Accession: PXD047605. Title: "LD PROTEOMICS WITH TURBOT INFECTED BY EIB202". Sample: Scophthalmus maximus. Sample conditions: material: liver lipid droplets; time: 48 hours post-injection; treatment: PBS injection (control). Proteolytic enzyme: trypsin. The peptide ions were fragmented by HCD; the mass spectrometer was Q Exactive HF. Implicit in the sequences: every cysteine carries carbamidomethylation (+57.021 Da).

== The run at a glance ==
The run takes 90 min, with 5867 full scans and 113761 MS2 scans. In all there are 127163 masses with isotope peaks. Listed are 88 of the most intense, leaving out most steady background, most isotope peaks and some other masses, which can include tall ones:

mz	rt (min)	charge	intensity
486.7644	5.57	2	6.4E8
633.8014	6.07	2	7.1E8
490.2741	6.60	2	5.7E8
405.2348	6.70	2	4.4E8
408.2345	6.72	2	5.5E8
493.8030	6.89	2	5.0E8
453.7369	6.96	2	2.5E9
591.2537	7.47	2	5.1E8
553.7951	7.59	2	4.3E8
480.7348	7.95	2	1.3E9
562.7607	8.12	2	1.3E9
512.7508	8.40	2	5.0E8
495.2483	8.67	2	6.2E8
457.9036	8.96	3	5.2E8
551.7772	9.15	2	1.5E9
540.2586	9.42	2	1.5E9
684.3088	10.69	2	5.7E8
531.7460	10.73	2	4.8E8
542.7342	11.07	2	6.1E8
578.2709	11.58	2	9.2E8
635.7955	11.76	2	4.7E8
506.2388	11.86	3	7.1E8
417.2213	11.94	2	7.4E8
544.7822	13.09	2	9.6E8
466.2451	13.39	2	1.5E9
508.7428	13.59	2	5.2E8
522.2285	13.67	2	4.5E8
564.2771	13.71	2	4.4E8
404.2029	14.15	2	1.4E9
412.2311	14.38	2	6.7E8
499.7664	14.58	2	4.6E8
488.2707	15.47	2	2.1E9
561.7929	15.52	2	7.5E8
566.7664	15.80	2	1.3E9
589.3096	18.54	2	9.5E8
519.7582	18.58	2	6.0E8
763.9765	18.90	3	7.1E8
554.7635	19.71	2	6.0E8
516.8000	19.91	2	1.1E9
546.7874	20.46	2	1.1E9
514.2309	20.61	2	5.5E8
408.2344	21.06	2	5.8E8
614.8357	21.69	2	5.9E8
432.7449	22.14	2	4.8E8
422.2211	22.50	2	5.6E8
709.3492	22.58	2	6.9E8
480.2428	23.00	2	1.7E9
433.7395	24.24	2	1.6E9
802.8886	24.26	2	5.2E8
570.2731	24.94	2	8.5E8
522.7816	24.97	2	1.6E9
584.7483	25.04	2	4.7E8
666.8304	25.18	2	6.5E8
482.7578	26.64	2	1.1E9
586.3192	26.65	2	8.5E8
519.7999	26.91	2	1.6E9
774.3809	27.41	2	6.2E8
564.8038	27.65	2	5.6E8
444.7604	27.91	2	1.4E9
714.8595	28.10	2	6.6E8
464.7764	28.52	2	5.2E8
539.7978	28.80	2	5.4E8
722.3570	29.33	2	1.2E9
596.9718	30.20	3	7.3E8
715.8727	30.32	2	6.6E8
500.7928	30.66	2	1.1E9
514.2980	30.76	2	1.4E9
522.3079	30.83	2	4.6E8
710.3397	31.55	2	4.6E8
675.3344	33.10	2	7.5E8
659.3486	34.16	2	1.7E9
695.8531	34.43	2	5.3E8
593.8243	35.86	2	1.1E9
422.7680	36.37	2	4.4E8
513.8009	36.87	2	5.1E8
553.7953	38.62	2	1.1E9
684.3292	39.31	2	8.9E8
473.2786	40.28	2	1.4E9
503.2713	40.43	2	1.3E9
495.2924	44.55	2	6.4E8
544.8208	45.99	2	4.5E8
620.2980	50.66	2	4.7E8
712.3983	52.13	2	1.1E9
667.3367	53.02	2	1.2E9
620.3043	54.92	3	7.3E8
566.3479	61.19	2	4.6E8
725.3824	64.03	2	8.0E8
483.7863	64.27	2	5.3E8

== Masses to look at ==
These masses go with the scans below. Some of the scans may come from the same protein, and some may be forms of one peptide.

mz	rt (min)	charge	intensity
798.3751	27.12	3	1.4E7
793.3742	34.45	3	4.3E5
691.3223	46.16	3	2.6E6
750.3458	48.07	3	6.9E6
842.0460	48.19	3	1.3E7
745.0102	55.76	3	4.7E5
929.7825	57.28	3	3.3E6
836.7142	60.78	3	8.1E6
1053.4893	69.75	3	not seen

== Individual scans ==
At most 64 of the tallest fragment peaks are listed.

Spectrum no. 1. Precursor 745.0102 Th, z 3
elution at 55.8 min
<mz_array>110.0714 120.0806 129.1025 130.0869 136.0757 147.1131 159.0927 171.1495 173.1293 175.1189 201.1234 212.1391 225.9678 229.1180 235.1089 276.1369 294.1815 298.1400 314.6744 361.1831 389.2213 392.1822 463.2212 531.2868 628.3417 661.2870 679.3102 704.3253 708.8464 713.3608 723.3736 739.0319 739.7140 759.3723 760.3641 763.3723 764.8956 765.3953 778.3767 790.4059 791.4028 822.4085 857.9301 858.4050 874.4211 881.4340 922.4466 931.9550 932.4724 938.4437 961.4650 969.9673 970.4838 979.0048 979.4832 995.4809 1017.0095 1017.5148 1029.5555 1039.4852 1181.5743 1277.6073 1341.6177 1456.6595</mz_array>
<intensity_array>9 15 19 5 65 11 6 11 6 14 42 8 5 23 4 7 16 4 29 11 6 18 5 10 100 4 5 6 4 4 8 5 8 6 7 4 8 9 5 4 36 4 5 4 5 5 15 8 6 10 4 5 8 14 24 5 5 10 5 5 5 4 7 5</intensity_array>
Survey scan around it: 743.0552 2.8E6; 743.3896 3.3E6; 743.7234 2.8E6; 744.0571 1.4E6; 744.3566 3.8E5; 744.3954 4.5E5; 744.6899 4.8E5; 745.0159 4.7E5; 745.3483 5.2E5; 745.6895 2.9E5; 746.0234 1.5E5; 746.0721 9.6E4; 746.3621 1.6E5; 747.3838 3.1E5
Hits:
* DLYANTVMSGGTTMYPGIADR [99%]
From: a variant or close relative of Actin cytoplasmic 1 (F2P81_014737, A0A6A4SGW7)
Labelled peaks: {"y1": 175.12, "y3": 361.18, "y5": 531.29, "y6": 628.34, "y6^2": 314.67, "y7": 791.40, "y8": 922.45, "y11": 1181.57, "y14": 1456.66, "b2": 229.12, "b3": 392.18, "b4": 463.22, "b6-17": 661.29, "b7-18": 759.37, "a2": 201.12, "internal YA": 235.11, "imm Y": 136.08}

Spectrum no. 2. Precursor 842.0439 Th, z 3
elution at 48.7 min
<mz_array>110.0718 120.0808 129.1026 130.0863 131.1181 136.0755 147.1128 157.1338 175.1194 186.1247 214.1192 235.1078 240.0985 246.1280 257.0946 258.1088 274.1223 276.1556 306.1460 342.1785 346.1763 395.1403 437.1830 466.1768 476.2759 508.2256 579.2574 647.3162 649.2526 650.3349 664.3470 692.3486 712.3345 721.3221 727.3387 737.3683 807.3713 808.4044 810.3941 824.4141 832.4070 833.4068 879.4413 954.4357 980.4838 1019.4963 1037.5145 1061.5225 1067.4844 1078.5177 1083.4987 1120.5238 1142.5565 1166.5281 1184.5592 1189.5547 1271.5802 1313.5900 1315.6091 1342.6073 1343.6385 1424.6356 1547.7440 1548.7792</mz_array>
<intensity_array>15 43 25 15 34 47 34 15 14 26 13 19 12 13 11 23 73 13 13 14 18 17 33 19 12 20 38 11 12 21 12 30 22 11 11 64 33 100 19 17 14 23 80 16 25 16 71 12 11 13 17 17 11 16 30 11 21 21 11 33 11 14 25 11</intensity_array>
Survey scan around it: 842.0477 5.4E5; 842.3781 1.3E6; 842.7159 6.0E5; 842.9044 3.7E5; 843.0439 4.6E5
Hits:
* LCYAALDFEQEM[Oxidation]GTAASSSSLEK [99%]
From: a variant or close relative of Actin cytoplasmic 1 (F2P81_014737, A0A6A4SGW7)
Labelled peaks: {"y1": 147.11, "y2": 276.16, "y4": 476.28, "y6": 650.33, "y7": 737.37, "y8": 808.40, "y9": 879.44, "y10": 980.48, "y11": 1037.51, "y12": 1184.56, "y13": 1313.59, "y14^2": 721.32, "b2": 274.12, "b3": 437.18, "b4": 508.23, "b5": 579.26, "b6": 692.35, "b7": 807.37, "b8": 954.44, "b9": 1083.50, "y1-18": 129.10, "y1-17": 130.09, "y11-18": 1019.50, "y12-18": 1166.53, "y14-17": 1424.64, "y14-18^2": 712.33, "a2": 246.13, "a6": 664.35, "internal YA": 235.11, "internal EQ-18": 240.10, "internal EQ": 258.11, "internal YAA": 306.15, "internal CYA": 395.14, "internal CYAA": 466.18, "imm F": 120.08, "imm Y": 136.08}

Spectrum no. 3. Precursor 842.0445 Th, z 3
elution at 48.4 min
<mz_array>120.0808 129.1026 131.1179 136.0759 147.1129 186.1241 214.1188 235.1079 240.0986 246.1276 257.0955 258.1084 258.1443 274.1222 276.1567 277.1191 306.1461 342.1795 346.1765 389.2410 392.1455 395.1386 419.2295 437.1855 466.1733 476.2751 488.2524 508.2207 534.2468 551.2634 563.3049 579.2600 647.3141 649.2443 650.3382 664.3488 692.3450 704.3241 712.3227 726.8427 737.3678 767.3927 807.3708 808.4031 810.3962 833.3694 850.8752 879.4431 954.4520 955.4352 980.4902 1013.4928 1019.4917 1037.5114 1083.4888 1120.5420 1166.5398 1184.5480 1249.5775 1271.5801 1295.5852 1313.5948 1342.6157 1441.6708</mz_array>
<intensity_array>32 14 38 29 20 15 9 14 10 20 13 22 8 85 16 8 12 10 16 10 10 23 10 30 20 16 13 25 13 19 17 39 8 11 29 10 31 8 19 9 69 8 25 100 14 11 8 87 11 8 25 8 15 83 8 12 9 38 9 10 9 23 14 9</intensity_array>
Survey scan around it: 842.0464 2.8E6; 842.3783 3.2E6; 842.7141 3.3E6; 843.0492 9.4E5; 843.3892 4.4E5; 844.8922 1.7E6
The same precursor as scan 2 and at about the same time. Shared peaks include scan 2's y6, y7, y8, y9, y10, y11, y12 and y13.
Hits:
* LCYAALDFEQEM[Oxidation]GTAASSSSLEK [99%]
From: a variant or close relative of Actin cytoplasmic 1 (F2P81_014737, A0A6A4SGW7)
Labelled peaks: {"y1": 147.11, "y2": 276.16, "y3": 389.24, "y4": 476.28, "y5": 563.30, "y6": 650.34, "y7": 737.37, "y8": 808.40, "y9": 879.44, "y10": 980.49, "y11": 1037.51, "y12": 1184.55, "y13": 1313.59, "b2": 274.12, "b3": 437.19, "b4": 508.22, "b5": 579.26, "b6": 692.35, "b7": 807.37, "b9": 1083.49, "y1-18": 129.10, "y2-18": 258.14, "y12-64": 1120.54, "y12-18": 1166.54, "y13-18": 1295.59, "y14-18^2": 712.32, "y16-17^2": 850.88, "a2": 246.13, "a5": 551.26, "a6": 664.35, "internal YA": 235.11, "internal EQ-18": 240.10, "internal EQ": 258.11, "internal FE": 277.12, "internal YAA": 306.15, "internal DFE": 392.15, "internal CYA": 395.14, "internal YAAL": 419.23, "internal CYAA": 466.17, "imm F": 120.08, "imm Y": 136.08}

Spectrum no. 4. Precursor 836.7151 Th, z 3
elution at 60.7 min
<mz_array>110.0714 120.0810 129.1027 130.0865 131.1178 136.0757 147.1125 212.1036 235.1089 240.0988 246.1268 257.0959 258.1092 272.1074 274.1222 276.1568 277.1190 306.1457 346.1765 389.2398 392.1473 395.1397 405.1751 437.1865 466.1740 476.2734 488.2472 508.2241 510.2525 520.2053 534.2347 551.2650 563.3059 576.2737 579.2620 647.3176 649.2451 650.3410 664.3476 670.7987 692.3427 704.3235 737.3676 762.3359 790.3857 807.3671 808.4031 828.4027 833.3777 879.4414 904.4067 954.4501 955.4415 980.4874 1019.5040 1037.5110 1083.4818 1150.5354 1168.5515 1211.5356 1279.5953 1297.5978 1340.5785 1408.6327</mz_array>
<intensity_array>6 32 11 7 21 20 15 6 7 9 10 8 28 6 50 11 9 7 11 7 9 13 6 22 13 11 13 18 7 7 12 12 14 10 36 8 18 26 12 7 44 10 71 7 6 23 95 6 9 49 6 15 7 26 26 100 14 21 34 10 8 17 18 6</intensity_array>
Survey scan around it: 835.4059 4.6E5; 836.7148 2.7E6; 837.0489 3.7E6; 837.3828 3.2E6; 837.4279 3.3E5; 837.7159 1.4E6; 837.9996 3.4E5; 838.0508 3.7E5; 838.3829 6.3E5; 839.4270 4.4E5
Compared with scan 2, the neutral mass is about 15.99 Da lighter. The peaks in common include scan 2's y2, y4, y6, y7, y8, y9, y10 and y11. Moved by the same mass: that scan's y12 to 1168.55, y13 to 1297.60.
Hits:
* LCYAALDFEQEMGTAASSSSLEK [99%]
From: a variant or close relative of Actin cytoplasmic 1 (F2P81_014737, A0A6A4SGW7)
Labelled peaks: {"y1": 147.11, "y2": 276.16, "y3": 389.24, "y4": 476.27, "y5": 563.31, "y6": 650.34, "y7": 737.37, "y8": 808.40, "y9": 879.44, "y10": 980.49, "y11": 1037.51, "y12": 1168.55, "y13": 1297.60, "b2": 274.12, "b3": 437.19, "b4": 508.22, "b5": 579.26, "b6": 692.34, "b7": 807.37, "b8": 954.45, "b9": 1083.48, "b10": 1211.54, "b11": 1340.58, "y1-18": 129.10, "y1-17": 130.09, "y8-18": 790.39, "y11-18": 1019.50, "y11-18^2": 510.25, "y12-18": 1150.54, "y12-17^2": 576.27, "y13-18": 1279.60, "y14-17": 1408.63, "y14-18^2": 704.32, "a2": 246.13, "a5": 551.27, "a6": 664.35, "internal YA": 235.11, "internal EQ-18": 240.10, "internal EQ": 258.11, "internal FE": 277.12, "internal YAA": 306.15, "internal DFE": 392.15, "internal CYA": 395.14, "internal FEQ": 405.18, "internal CYAA": 466.17, "internal DFEQ": 520.21, "imm F": 120.08, "imm Y": 136.08}

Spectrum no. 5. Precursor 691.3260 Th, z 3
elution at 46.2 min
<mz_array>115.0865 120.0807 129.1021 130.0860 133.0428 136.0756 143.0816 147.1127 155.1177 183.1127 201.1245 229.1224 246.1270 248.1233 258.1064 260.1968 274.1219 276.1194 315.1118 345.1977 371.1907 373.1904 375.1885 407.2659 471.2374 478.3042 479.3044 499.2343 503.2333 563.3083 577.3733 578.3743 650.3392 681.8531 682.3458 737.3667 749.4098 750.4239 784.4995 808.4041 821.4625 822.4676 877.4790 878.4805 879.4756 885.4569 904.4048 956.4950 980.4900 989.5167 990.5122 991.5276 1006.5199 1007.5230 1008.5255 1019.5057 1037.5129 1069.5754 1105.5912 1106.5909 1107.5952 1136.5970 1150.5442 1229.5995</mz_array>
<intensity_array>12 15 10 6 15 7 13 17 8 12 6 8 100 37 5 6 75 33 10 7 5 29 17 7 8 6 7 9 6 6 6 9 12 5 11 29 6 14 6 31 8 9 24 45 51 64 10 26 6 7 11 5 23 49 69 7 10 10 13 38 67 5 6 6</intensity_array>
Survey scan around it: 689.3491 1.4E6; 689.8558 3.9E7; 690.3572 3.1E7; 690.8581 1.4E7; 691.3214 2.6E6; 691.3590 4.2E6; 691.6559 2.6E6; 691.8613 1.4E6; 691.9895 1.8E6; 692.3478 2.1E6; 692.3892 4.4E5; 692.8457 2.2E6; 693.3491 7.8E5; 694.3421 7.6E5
Against scan 4, the neutral mass is about 436.17 Da lighter. Shared peaks include scan 4's y1, y5, y6, y7, y8, y10 and y11. Moved by the same mass: scan 4's b7 to 371.19 (b4 here), b11 to 904.40 (b8 here).
Hits:
* AALDFEQEMGTAASSSSLEK [90%]
From: a variant or close relative of Actin cytoplasmic 1 (F2P81_014737, A0A6A4SGW7)
Labelled peaks: {"y1": 147.11, "y5": 563.31, "y6": 650.34, "y7": 737.37, "y8": 808.40, "y10": 980.49, "y11": 1037.51, "b2": 143.08, "b4": 371.19, "b8": 904.40, "y1-18": 129.10, "y1-17": 130.09, "y11-18": 1019.51, "y12-18": 1150.54, "a2": 115.09, "imm F": 120.08}

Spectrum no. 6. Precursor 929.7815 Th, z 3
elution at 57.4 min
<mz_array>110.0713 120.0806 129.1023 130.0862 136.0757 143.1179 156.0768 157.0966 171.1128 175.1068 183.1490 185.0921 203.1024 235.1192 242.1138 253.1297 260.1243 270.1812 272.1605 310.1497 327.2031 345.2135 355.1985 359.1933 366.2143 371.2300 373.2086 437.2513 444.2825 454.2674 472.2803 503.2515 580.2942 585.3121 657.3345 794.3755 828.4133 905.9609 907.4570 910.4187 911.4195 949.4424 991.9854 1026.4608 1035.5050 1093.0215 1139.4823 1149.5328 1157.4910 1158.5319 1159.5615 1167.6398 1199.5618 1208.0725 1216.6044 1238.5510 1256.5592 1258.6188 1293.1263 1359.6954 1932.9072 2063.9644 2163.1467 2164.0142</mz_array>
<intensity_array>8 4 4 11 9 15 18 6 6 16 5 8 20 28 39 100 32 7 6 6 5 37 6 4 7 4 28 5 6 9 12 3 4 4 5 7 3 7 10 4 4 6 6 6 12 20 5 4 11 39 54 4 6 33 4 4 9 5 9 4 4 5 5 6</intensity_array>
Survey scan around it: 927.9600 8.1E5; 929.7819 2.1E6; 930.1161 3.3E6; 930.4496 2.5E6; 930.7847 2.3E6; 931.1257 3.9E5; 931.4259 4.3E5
Hits:
* TTGIVMDSGDGVSHTVPIYEGYALPHA [90%]
From: a variant or close relative of Actin cytoplasmic 1 (F2P81_014737, A0A6A4SGW7)
Labelled peaks: {"y4": 437.25, "y17^2": 905.96, "y19^2": 991.99, "y20^2": 1035.51, "y21^2": 1093.02, "y22^2": 1158.53, "y23^2": 1208.07, "y25^2": 1293.13, "b2": 203.10, "b3": 260.12, "b4": 373.21, "b5": 472.28, "y22-18^2": 1149.53, "b2-18": 185.09, "b3-18": 242.11, "b4-18": 355.20, "b5-18": 454.27, "b6-18": 585.31, "a2": 175.11, "a4": 345.21, "a5": 444.28, "internal GV-28": 129.10, "internal GI-28": 143.12, "internal GV": 157.10, "internal GI": 171.11, "internal PH": 235.12, "internal GIV": 270.18, "internal TGI": 272.16, "internal TGIV": 371.23, "internal PIYE": 503.25, "imm H": 110.07, "imm Y": 136.08}

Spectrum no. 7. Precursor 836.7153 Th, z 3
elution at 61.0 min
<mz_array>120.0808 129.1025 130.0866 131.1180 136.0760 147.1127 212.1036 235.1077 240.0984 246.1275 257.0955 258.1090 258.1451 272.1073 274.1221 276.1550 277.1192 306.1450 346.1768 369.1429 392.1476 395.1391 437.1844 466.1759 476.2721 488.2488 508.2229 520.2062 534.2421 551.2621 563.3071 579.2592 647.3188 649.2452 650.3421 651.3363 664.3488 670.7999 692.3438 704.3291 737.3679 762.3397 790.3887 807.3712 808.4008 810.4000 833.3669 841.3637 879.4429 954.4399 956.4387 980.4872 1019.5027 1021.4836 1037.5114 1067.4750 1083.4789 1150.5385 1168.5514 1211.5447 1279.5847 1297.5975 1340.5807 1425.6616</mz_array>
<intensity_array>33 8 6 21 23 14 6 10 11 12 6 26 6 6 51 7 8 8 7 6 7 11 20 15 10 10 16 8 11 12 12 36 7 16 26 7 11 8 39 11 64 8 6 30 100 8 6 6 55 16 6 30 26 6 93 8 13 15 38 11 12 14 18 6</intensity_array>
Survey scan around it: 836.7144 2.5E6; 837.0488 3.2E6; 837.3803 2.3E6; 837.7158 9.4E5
Same precursor as scan 4 and at about the same time. Recurring here: that scan's y6, y7, y8, y9, y10, y11, y12 and y13.
Hits:
* LCYAALDFEQEMGTAASSSSLEK [99%]
From: a variant or close relative of Actin cytoplasmic 1 (F2P81_014737, A0A6A4SGW7)
Labelled peaks: {"y1": 147.11, "y2": 276.16, "y4": 476.27, "y5": 563.31, "y6": 650.34, "y7": 737.37, "y8": 808.40, "y9": 879.44, "y10": 980.49, "y11": 1037.51, "y12": 1168.55, "y13": 1297.60, "y14": 1425.66, "b2": 274.12, "b3": 437.18, "b4": 508.22, "b5": 579.26, "b6": 692.34, "b7": 807.37, "b8": 954.44, "b9": 1083.48, "b10": 1211.54, "b11": 1340.58, "y1-18": 129.10, "y1-17": 130.09, "y2-18": 258.15, "y8-18": 790.39, "y11-18": 1019.50, "y12-18": 1150.54, "y13-18": 1279.58, "y14-18^2": 704.33, "y18-18^2": 956.44, "a2": 246.13, "a5": 551.26, "a6": 664.35, "internal YA": 235.11, "internal EQ-18": 240.10, "internal EQ": 258.11, "internal FE": 277.12, "internal YAA": 306.15, "internal DFE": 392.15, "internal CYA": 395.14, "internal CYAA": 466.18, "internal DFEQ": 520.21, "imm F": 120.08, "imm Y": 136.08}

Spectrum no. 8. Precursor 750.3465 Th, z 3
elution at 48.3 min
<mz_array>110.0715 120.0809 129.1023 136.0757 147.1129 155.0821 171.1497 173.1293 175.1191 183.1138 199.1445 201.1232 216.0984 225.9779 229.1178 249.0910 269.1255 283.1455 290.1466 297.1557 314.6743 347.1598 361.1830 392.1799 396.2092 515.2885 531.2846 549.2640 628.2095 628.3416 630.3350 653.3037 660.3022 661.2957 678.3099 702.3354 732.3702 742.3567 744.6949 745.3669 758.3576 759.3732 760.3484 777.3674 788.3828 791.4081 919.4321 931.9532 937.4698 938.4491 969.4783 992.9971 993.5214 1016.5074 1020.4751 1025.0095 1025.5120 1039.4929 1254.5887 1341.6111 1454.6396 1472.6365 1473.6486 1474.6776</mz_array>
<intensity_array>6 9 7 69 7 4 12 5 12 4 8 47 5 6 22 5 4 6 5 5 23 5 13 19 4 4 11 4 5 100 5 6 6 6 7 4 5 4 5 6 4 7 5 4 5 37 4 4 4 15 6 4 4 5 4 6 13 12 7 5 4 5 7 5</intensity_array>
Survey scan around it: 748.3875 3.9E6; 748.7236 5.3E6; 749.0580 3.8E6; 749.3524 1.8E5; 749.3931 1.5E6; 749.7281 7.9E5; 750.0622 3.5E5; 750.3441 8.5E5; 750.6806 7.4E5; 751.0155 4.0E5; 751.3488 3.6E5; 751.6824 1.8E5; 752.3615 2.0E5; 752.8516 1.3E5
Against scan 1, the neutral mass is about 16.01 Da heavier. Shared peaks include that scan's b2, b3, y1, y3, y5, y6, y6^2 and y7. Shifted by that mass: that scan's y8 to 938.45, y14 to 1472.64.
Hits:
* DLYANTVMSGGTTM[Oxidation]YPGIADR [99%]
From: a variant or close relative of Actin cytoplasmic 1 (F2P81_014737, A0A6A4SGW7)
Labelled peaks: {"y1": 175.12, "y2": 290.15, "y3": 361.18, "y5": 531.28, "y6": 628.34, "y6^2": 314.67, "y7": 791.41, "y7^2": 396.21, "y8": 938.45, "y9": 1039.49, "y12": 1254.59, "y13": 1341.61, "y14": 1472.64, "b2": 229.12, "b3": 392.18, "b6": 678.31, "b7": 777.37, "y14-18": 1454.64, "b6-18": 660.30, "b6-17": 661.30, "b7-18": 759.37, "b7-17": 760.35, "a2": 201.12, "internal PG": 155.08, "internal NT": 216.10, "internal TM[Oxidation]": 249.09, "imm Y": 136.08, "y14 isotope": 1473.65}

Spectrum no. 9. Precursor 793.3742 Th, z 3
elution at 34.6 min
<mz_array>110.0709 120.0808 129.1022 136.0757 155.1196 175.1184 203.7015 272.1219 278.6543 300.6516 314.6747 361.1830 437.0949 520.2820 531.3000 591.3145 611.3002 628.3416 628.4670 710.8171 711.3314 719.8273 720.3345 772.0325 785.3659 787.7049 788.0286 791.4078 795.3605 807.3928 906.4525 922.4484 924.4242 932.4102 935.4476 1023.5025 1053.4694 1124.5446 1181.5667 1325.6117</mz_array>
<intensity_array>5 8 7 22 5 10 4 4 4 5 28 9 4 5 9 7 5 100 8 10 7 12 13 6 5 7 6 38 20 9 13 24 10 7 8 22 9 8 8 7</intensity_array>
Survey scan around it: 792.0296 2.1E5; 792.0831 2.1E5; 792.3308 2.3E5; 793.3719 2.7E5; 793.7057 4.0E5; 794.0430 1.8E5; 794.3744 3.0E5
Against scan 8, this peptide measures about 129.08 Da heavier. Recurring here: that scan's y1, y3, y6, y6^2 and y7. Shifted by that mass: scan 8's b6 to 807.39 (b7 here), b7 to 906.45 (b8 here).
Hits:
* KDLYAN[Deamidated]TVM[Oxidation]SGGTTMYPGIADR [95%]
From: a variant or close relative of Actin cytoplasmic 1 (F2P81_014737, A0A6A4SGW7)
Labelled peaks: {"y1": 175.12, "y3": 361.18, "y6": 628.34, "y6^2": 314.67, "y7": 791.41, "y8": 922.45, "y9": 1023.50, "y10": 1124.54, "y11": 1181.57, "y13": 1325.61, "b4": 520.28, "b5": 591.31, "b7": 807.39, "b8": 906.45, "b17^2": 924.42, "b14-18^2": 719.83, "b14-17^2": 720.33, "precursor-17^3": 787.70, "imm Y": 136.08}

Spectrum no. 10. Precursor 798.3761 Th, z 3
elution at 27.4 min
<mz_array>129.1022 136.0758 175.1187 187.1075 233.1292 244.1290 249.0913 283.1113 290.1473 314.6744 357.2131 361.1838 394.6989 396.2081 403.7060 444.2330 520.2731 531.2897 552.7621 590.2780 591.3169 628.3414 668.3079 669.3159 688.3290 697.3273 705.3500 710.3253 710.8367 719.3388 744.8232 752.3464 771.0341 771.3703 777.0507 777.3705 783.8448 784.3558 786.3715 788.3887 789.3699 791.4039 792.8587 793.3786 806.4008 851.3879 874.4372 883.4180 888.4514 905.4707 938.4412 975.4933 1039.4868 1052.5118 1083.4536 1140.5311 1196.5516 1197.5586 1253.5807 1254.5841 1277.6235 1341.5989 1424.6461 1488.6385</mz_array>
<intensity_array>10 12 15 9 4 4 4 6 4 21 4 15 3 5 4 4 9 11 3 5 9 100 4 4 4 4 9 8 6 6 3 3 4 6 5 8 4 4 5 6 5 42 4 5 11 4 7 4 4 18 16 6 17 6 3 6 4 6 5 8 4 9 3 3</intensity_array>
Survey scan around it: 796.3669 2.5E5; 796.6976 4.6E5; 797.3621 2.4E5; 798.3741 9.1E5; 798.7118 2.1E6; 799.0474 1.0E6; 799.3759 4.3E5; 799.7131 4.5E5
Compared with scan 9, this peptide measures about 15.01 Da heavier. Shared peaks include scan 9's b4, b5, y1, y3, y6, y6^2 and y7.
Hits:
* KDLYANTVM[Oxidation]SGGTTM[Oxidation]YPGIADR [99%]
From: a variant or close relative of Actin cytoplasmic 1 (F2P81_014737, A0A6A4SGW7)
Labelled peaks: {"y1": 175.12, "y2": 290.15, "y3": 361.18, "y5": 531.29, "y6": 628.34, "y6^2": 314.67, "y7": 791.40, "y7^2": 396.21, "y8": 938.44, "y9": 1039.49, "y10": 1140.53, "y11": 1197.56, "y12": 1254.58, "y13": 1341.60, "y14": 1488.64, "y14^2": 744.82, "b2": 244.13, "b3": 357.21, "b4": 520.27, "b5": 591.32, "b6": 705.35, "b7": 806.40, "b7^2": 403.71, "b8": 905.47, "b9": 1052.51, "b11": 1196.55, "b12": 1253.58, "y8-64": 874.44, "y9-64": 975.49, "y14-64": 1424.65, "b6-17": 688.33, "b7-18": 788.39, "b7-17": 789.37, "b7-18^2": 394.70, "b8-17": 888.45, "b8-18^2": 444.23, "b11-17^2": 590.28, "b13-17^2": 669.32, "b14-18^2": 719.34, "b15-18^2": 792.86, "internal TM[Oxidation]": 249.09, "imm Y": 136.08}

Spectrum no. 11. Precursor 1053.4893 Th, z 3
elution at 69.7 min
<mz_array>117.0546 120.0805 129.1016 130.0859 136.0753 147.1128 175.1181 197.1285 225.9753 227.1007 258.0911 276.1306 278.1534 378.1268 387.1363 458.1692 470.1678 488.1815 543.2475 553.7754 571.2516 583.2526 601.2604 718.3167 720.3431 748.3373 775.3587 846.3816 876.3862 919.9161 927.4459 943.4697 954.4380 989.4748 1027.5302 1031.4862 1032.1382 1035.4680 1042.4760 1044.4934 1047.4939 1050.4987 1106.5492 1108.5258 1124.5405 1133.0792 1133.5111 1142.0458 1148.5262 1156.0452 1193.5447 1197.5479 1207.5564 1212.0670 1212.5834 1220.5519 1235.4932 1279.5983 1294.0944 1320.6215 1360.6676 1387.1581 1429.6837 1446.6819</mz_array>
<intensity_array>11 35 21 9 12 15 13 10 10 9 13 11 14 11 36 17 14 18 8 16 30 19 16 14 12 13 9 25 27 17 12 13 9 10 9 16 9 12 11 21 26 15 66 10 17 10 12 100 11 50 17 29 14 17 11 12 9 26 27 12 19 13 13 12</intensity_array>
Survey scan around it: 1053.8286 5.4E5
Hits:
* CPETLFQPSFIGMESAGIHETAYNSIMK [90%]
From: a variant or close relative of Actin cytoplasmic 1 (F2P81_014737, A0A6A4SGW7)
Labelled peaks: {"y1": 147.11, "y2": 278.15, "y8": 927.45, "y10": 1193.54, "y17^2": 919.92, "y21^2": 1142.05, "y23^2": 1279.60, "b2": 258.09, "b3": 387.14, "b4": 488.18, "b5": 601.26, "b6": 748.34, "b7": 876.39, "b10": 1207.56, "b11": 1320.62, "y1-18": 129.10, "y1-17": 130.09, "y21-17^2": 1133.51, "y22-17^2": 1197.55, "b4-18": 470.17, "b5-18": 583.25, "b9-18": 1042.48, "a6": 720.34, "precursor-18^3": 1047.49, "internal PE": 227.10, "imm F": 120.08, "imm Y": 136.08}

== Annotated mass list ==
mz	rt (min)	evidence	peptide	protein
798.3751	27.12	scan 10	KDLYANTVM[Oxidation]SGGTTM[Oxidation]YPGIADR	a variant or close relative of Actin cytoplasmic 1 (A0A6A4SGW7)
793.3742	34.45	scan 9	KDLYAN[Deamidated]TVM[Oxidation]SGGTTMYPGIADR	a variant or close relative of Actin cytoplasmic 1 (A0A6A4SGW7)
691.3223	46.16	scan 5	AALDFEQEMGTAASSSSLEK	a variant or close relative of Actin cytoplasmic 1 (A0A6A4SGW7)
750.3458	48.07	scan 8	DLYANTVMSGGTTM[Oxidation]YPGIADR	a variant or close relative of Actin cytoplasmic 1 (A0A6A4SGW7)
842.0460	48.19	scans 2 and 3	LCYAALDFEQEM[Oxidation]GTAASSSSLEK	a variant or close relative of Actin cytoplasmic 1 (A0A6A4SGW7)
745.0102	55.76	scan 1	DLYANTVMSGGTTMYPGIADR	a variant or close relative of Actin cytoplasmic 1 (A0A6A4SGW7)
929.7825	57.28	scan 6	TTGIVMDSGDGVSHTVPIYEGYALPHA	a variant or close relative of Actin cytoplasmic 1 (A0A6A4SGW7)
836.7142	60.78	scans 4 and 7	LCYAALDFEQEMGTAASSSSLEK	a variant or close relative of Actin cytoplasmic 1 (A0A6A4SGW7)
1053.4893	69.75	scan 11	CPETLFQPSFIGMESAGIHETAYNSIMK	a variant or close relative of Actin cytoplasmic 1 (A0A6A4SGW7)

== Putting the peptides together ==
- Scans 1, 2, 3, 4, 5, 6, 7, 8, 9, 10 and 11: 6 peptides of Actin cytoplasmic 1 (F2P81_014737, A0A6A4SGW7) or of its close relatives.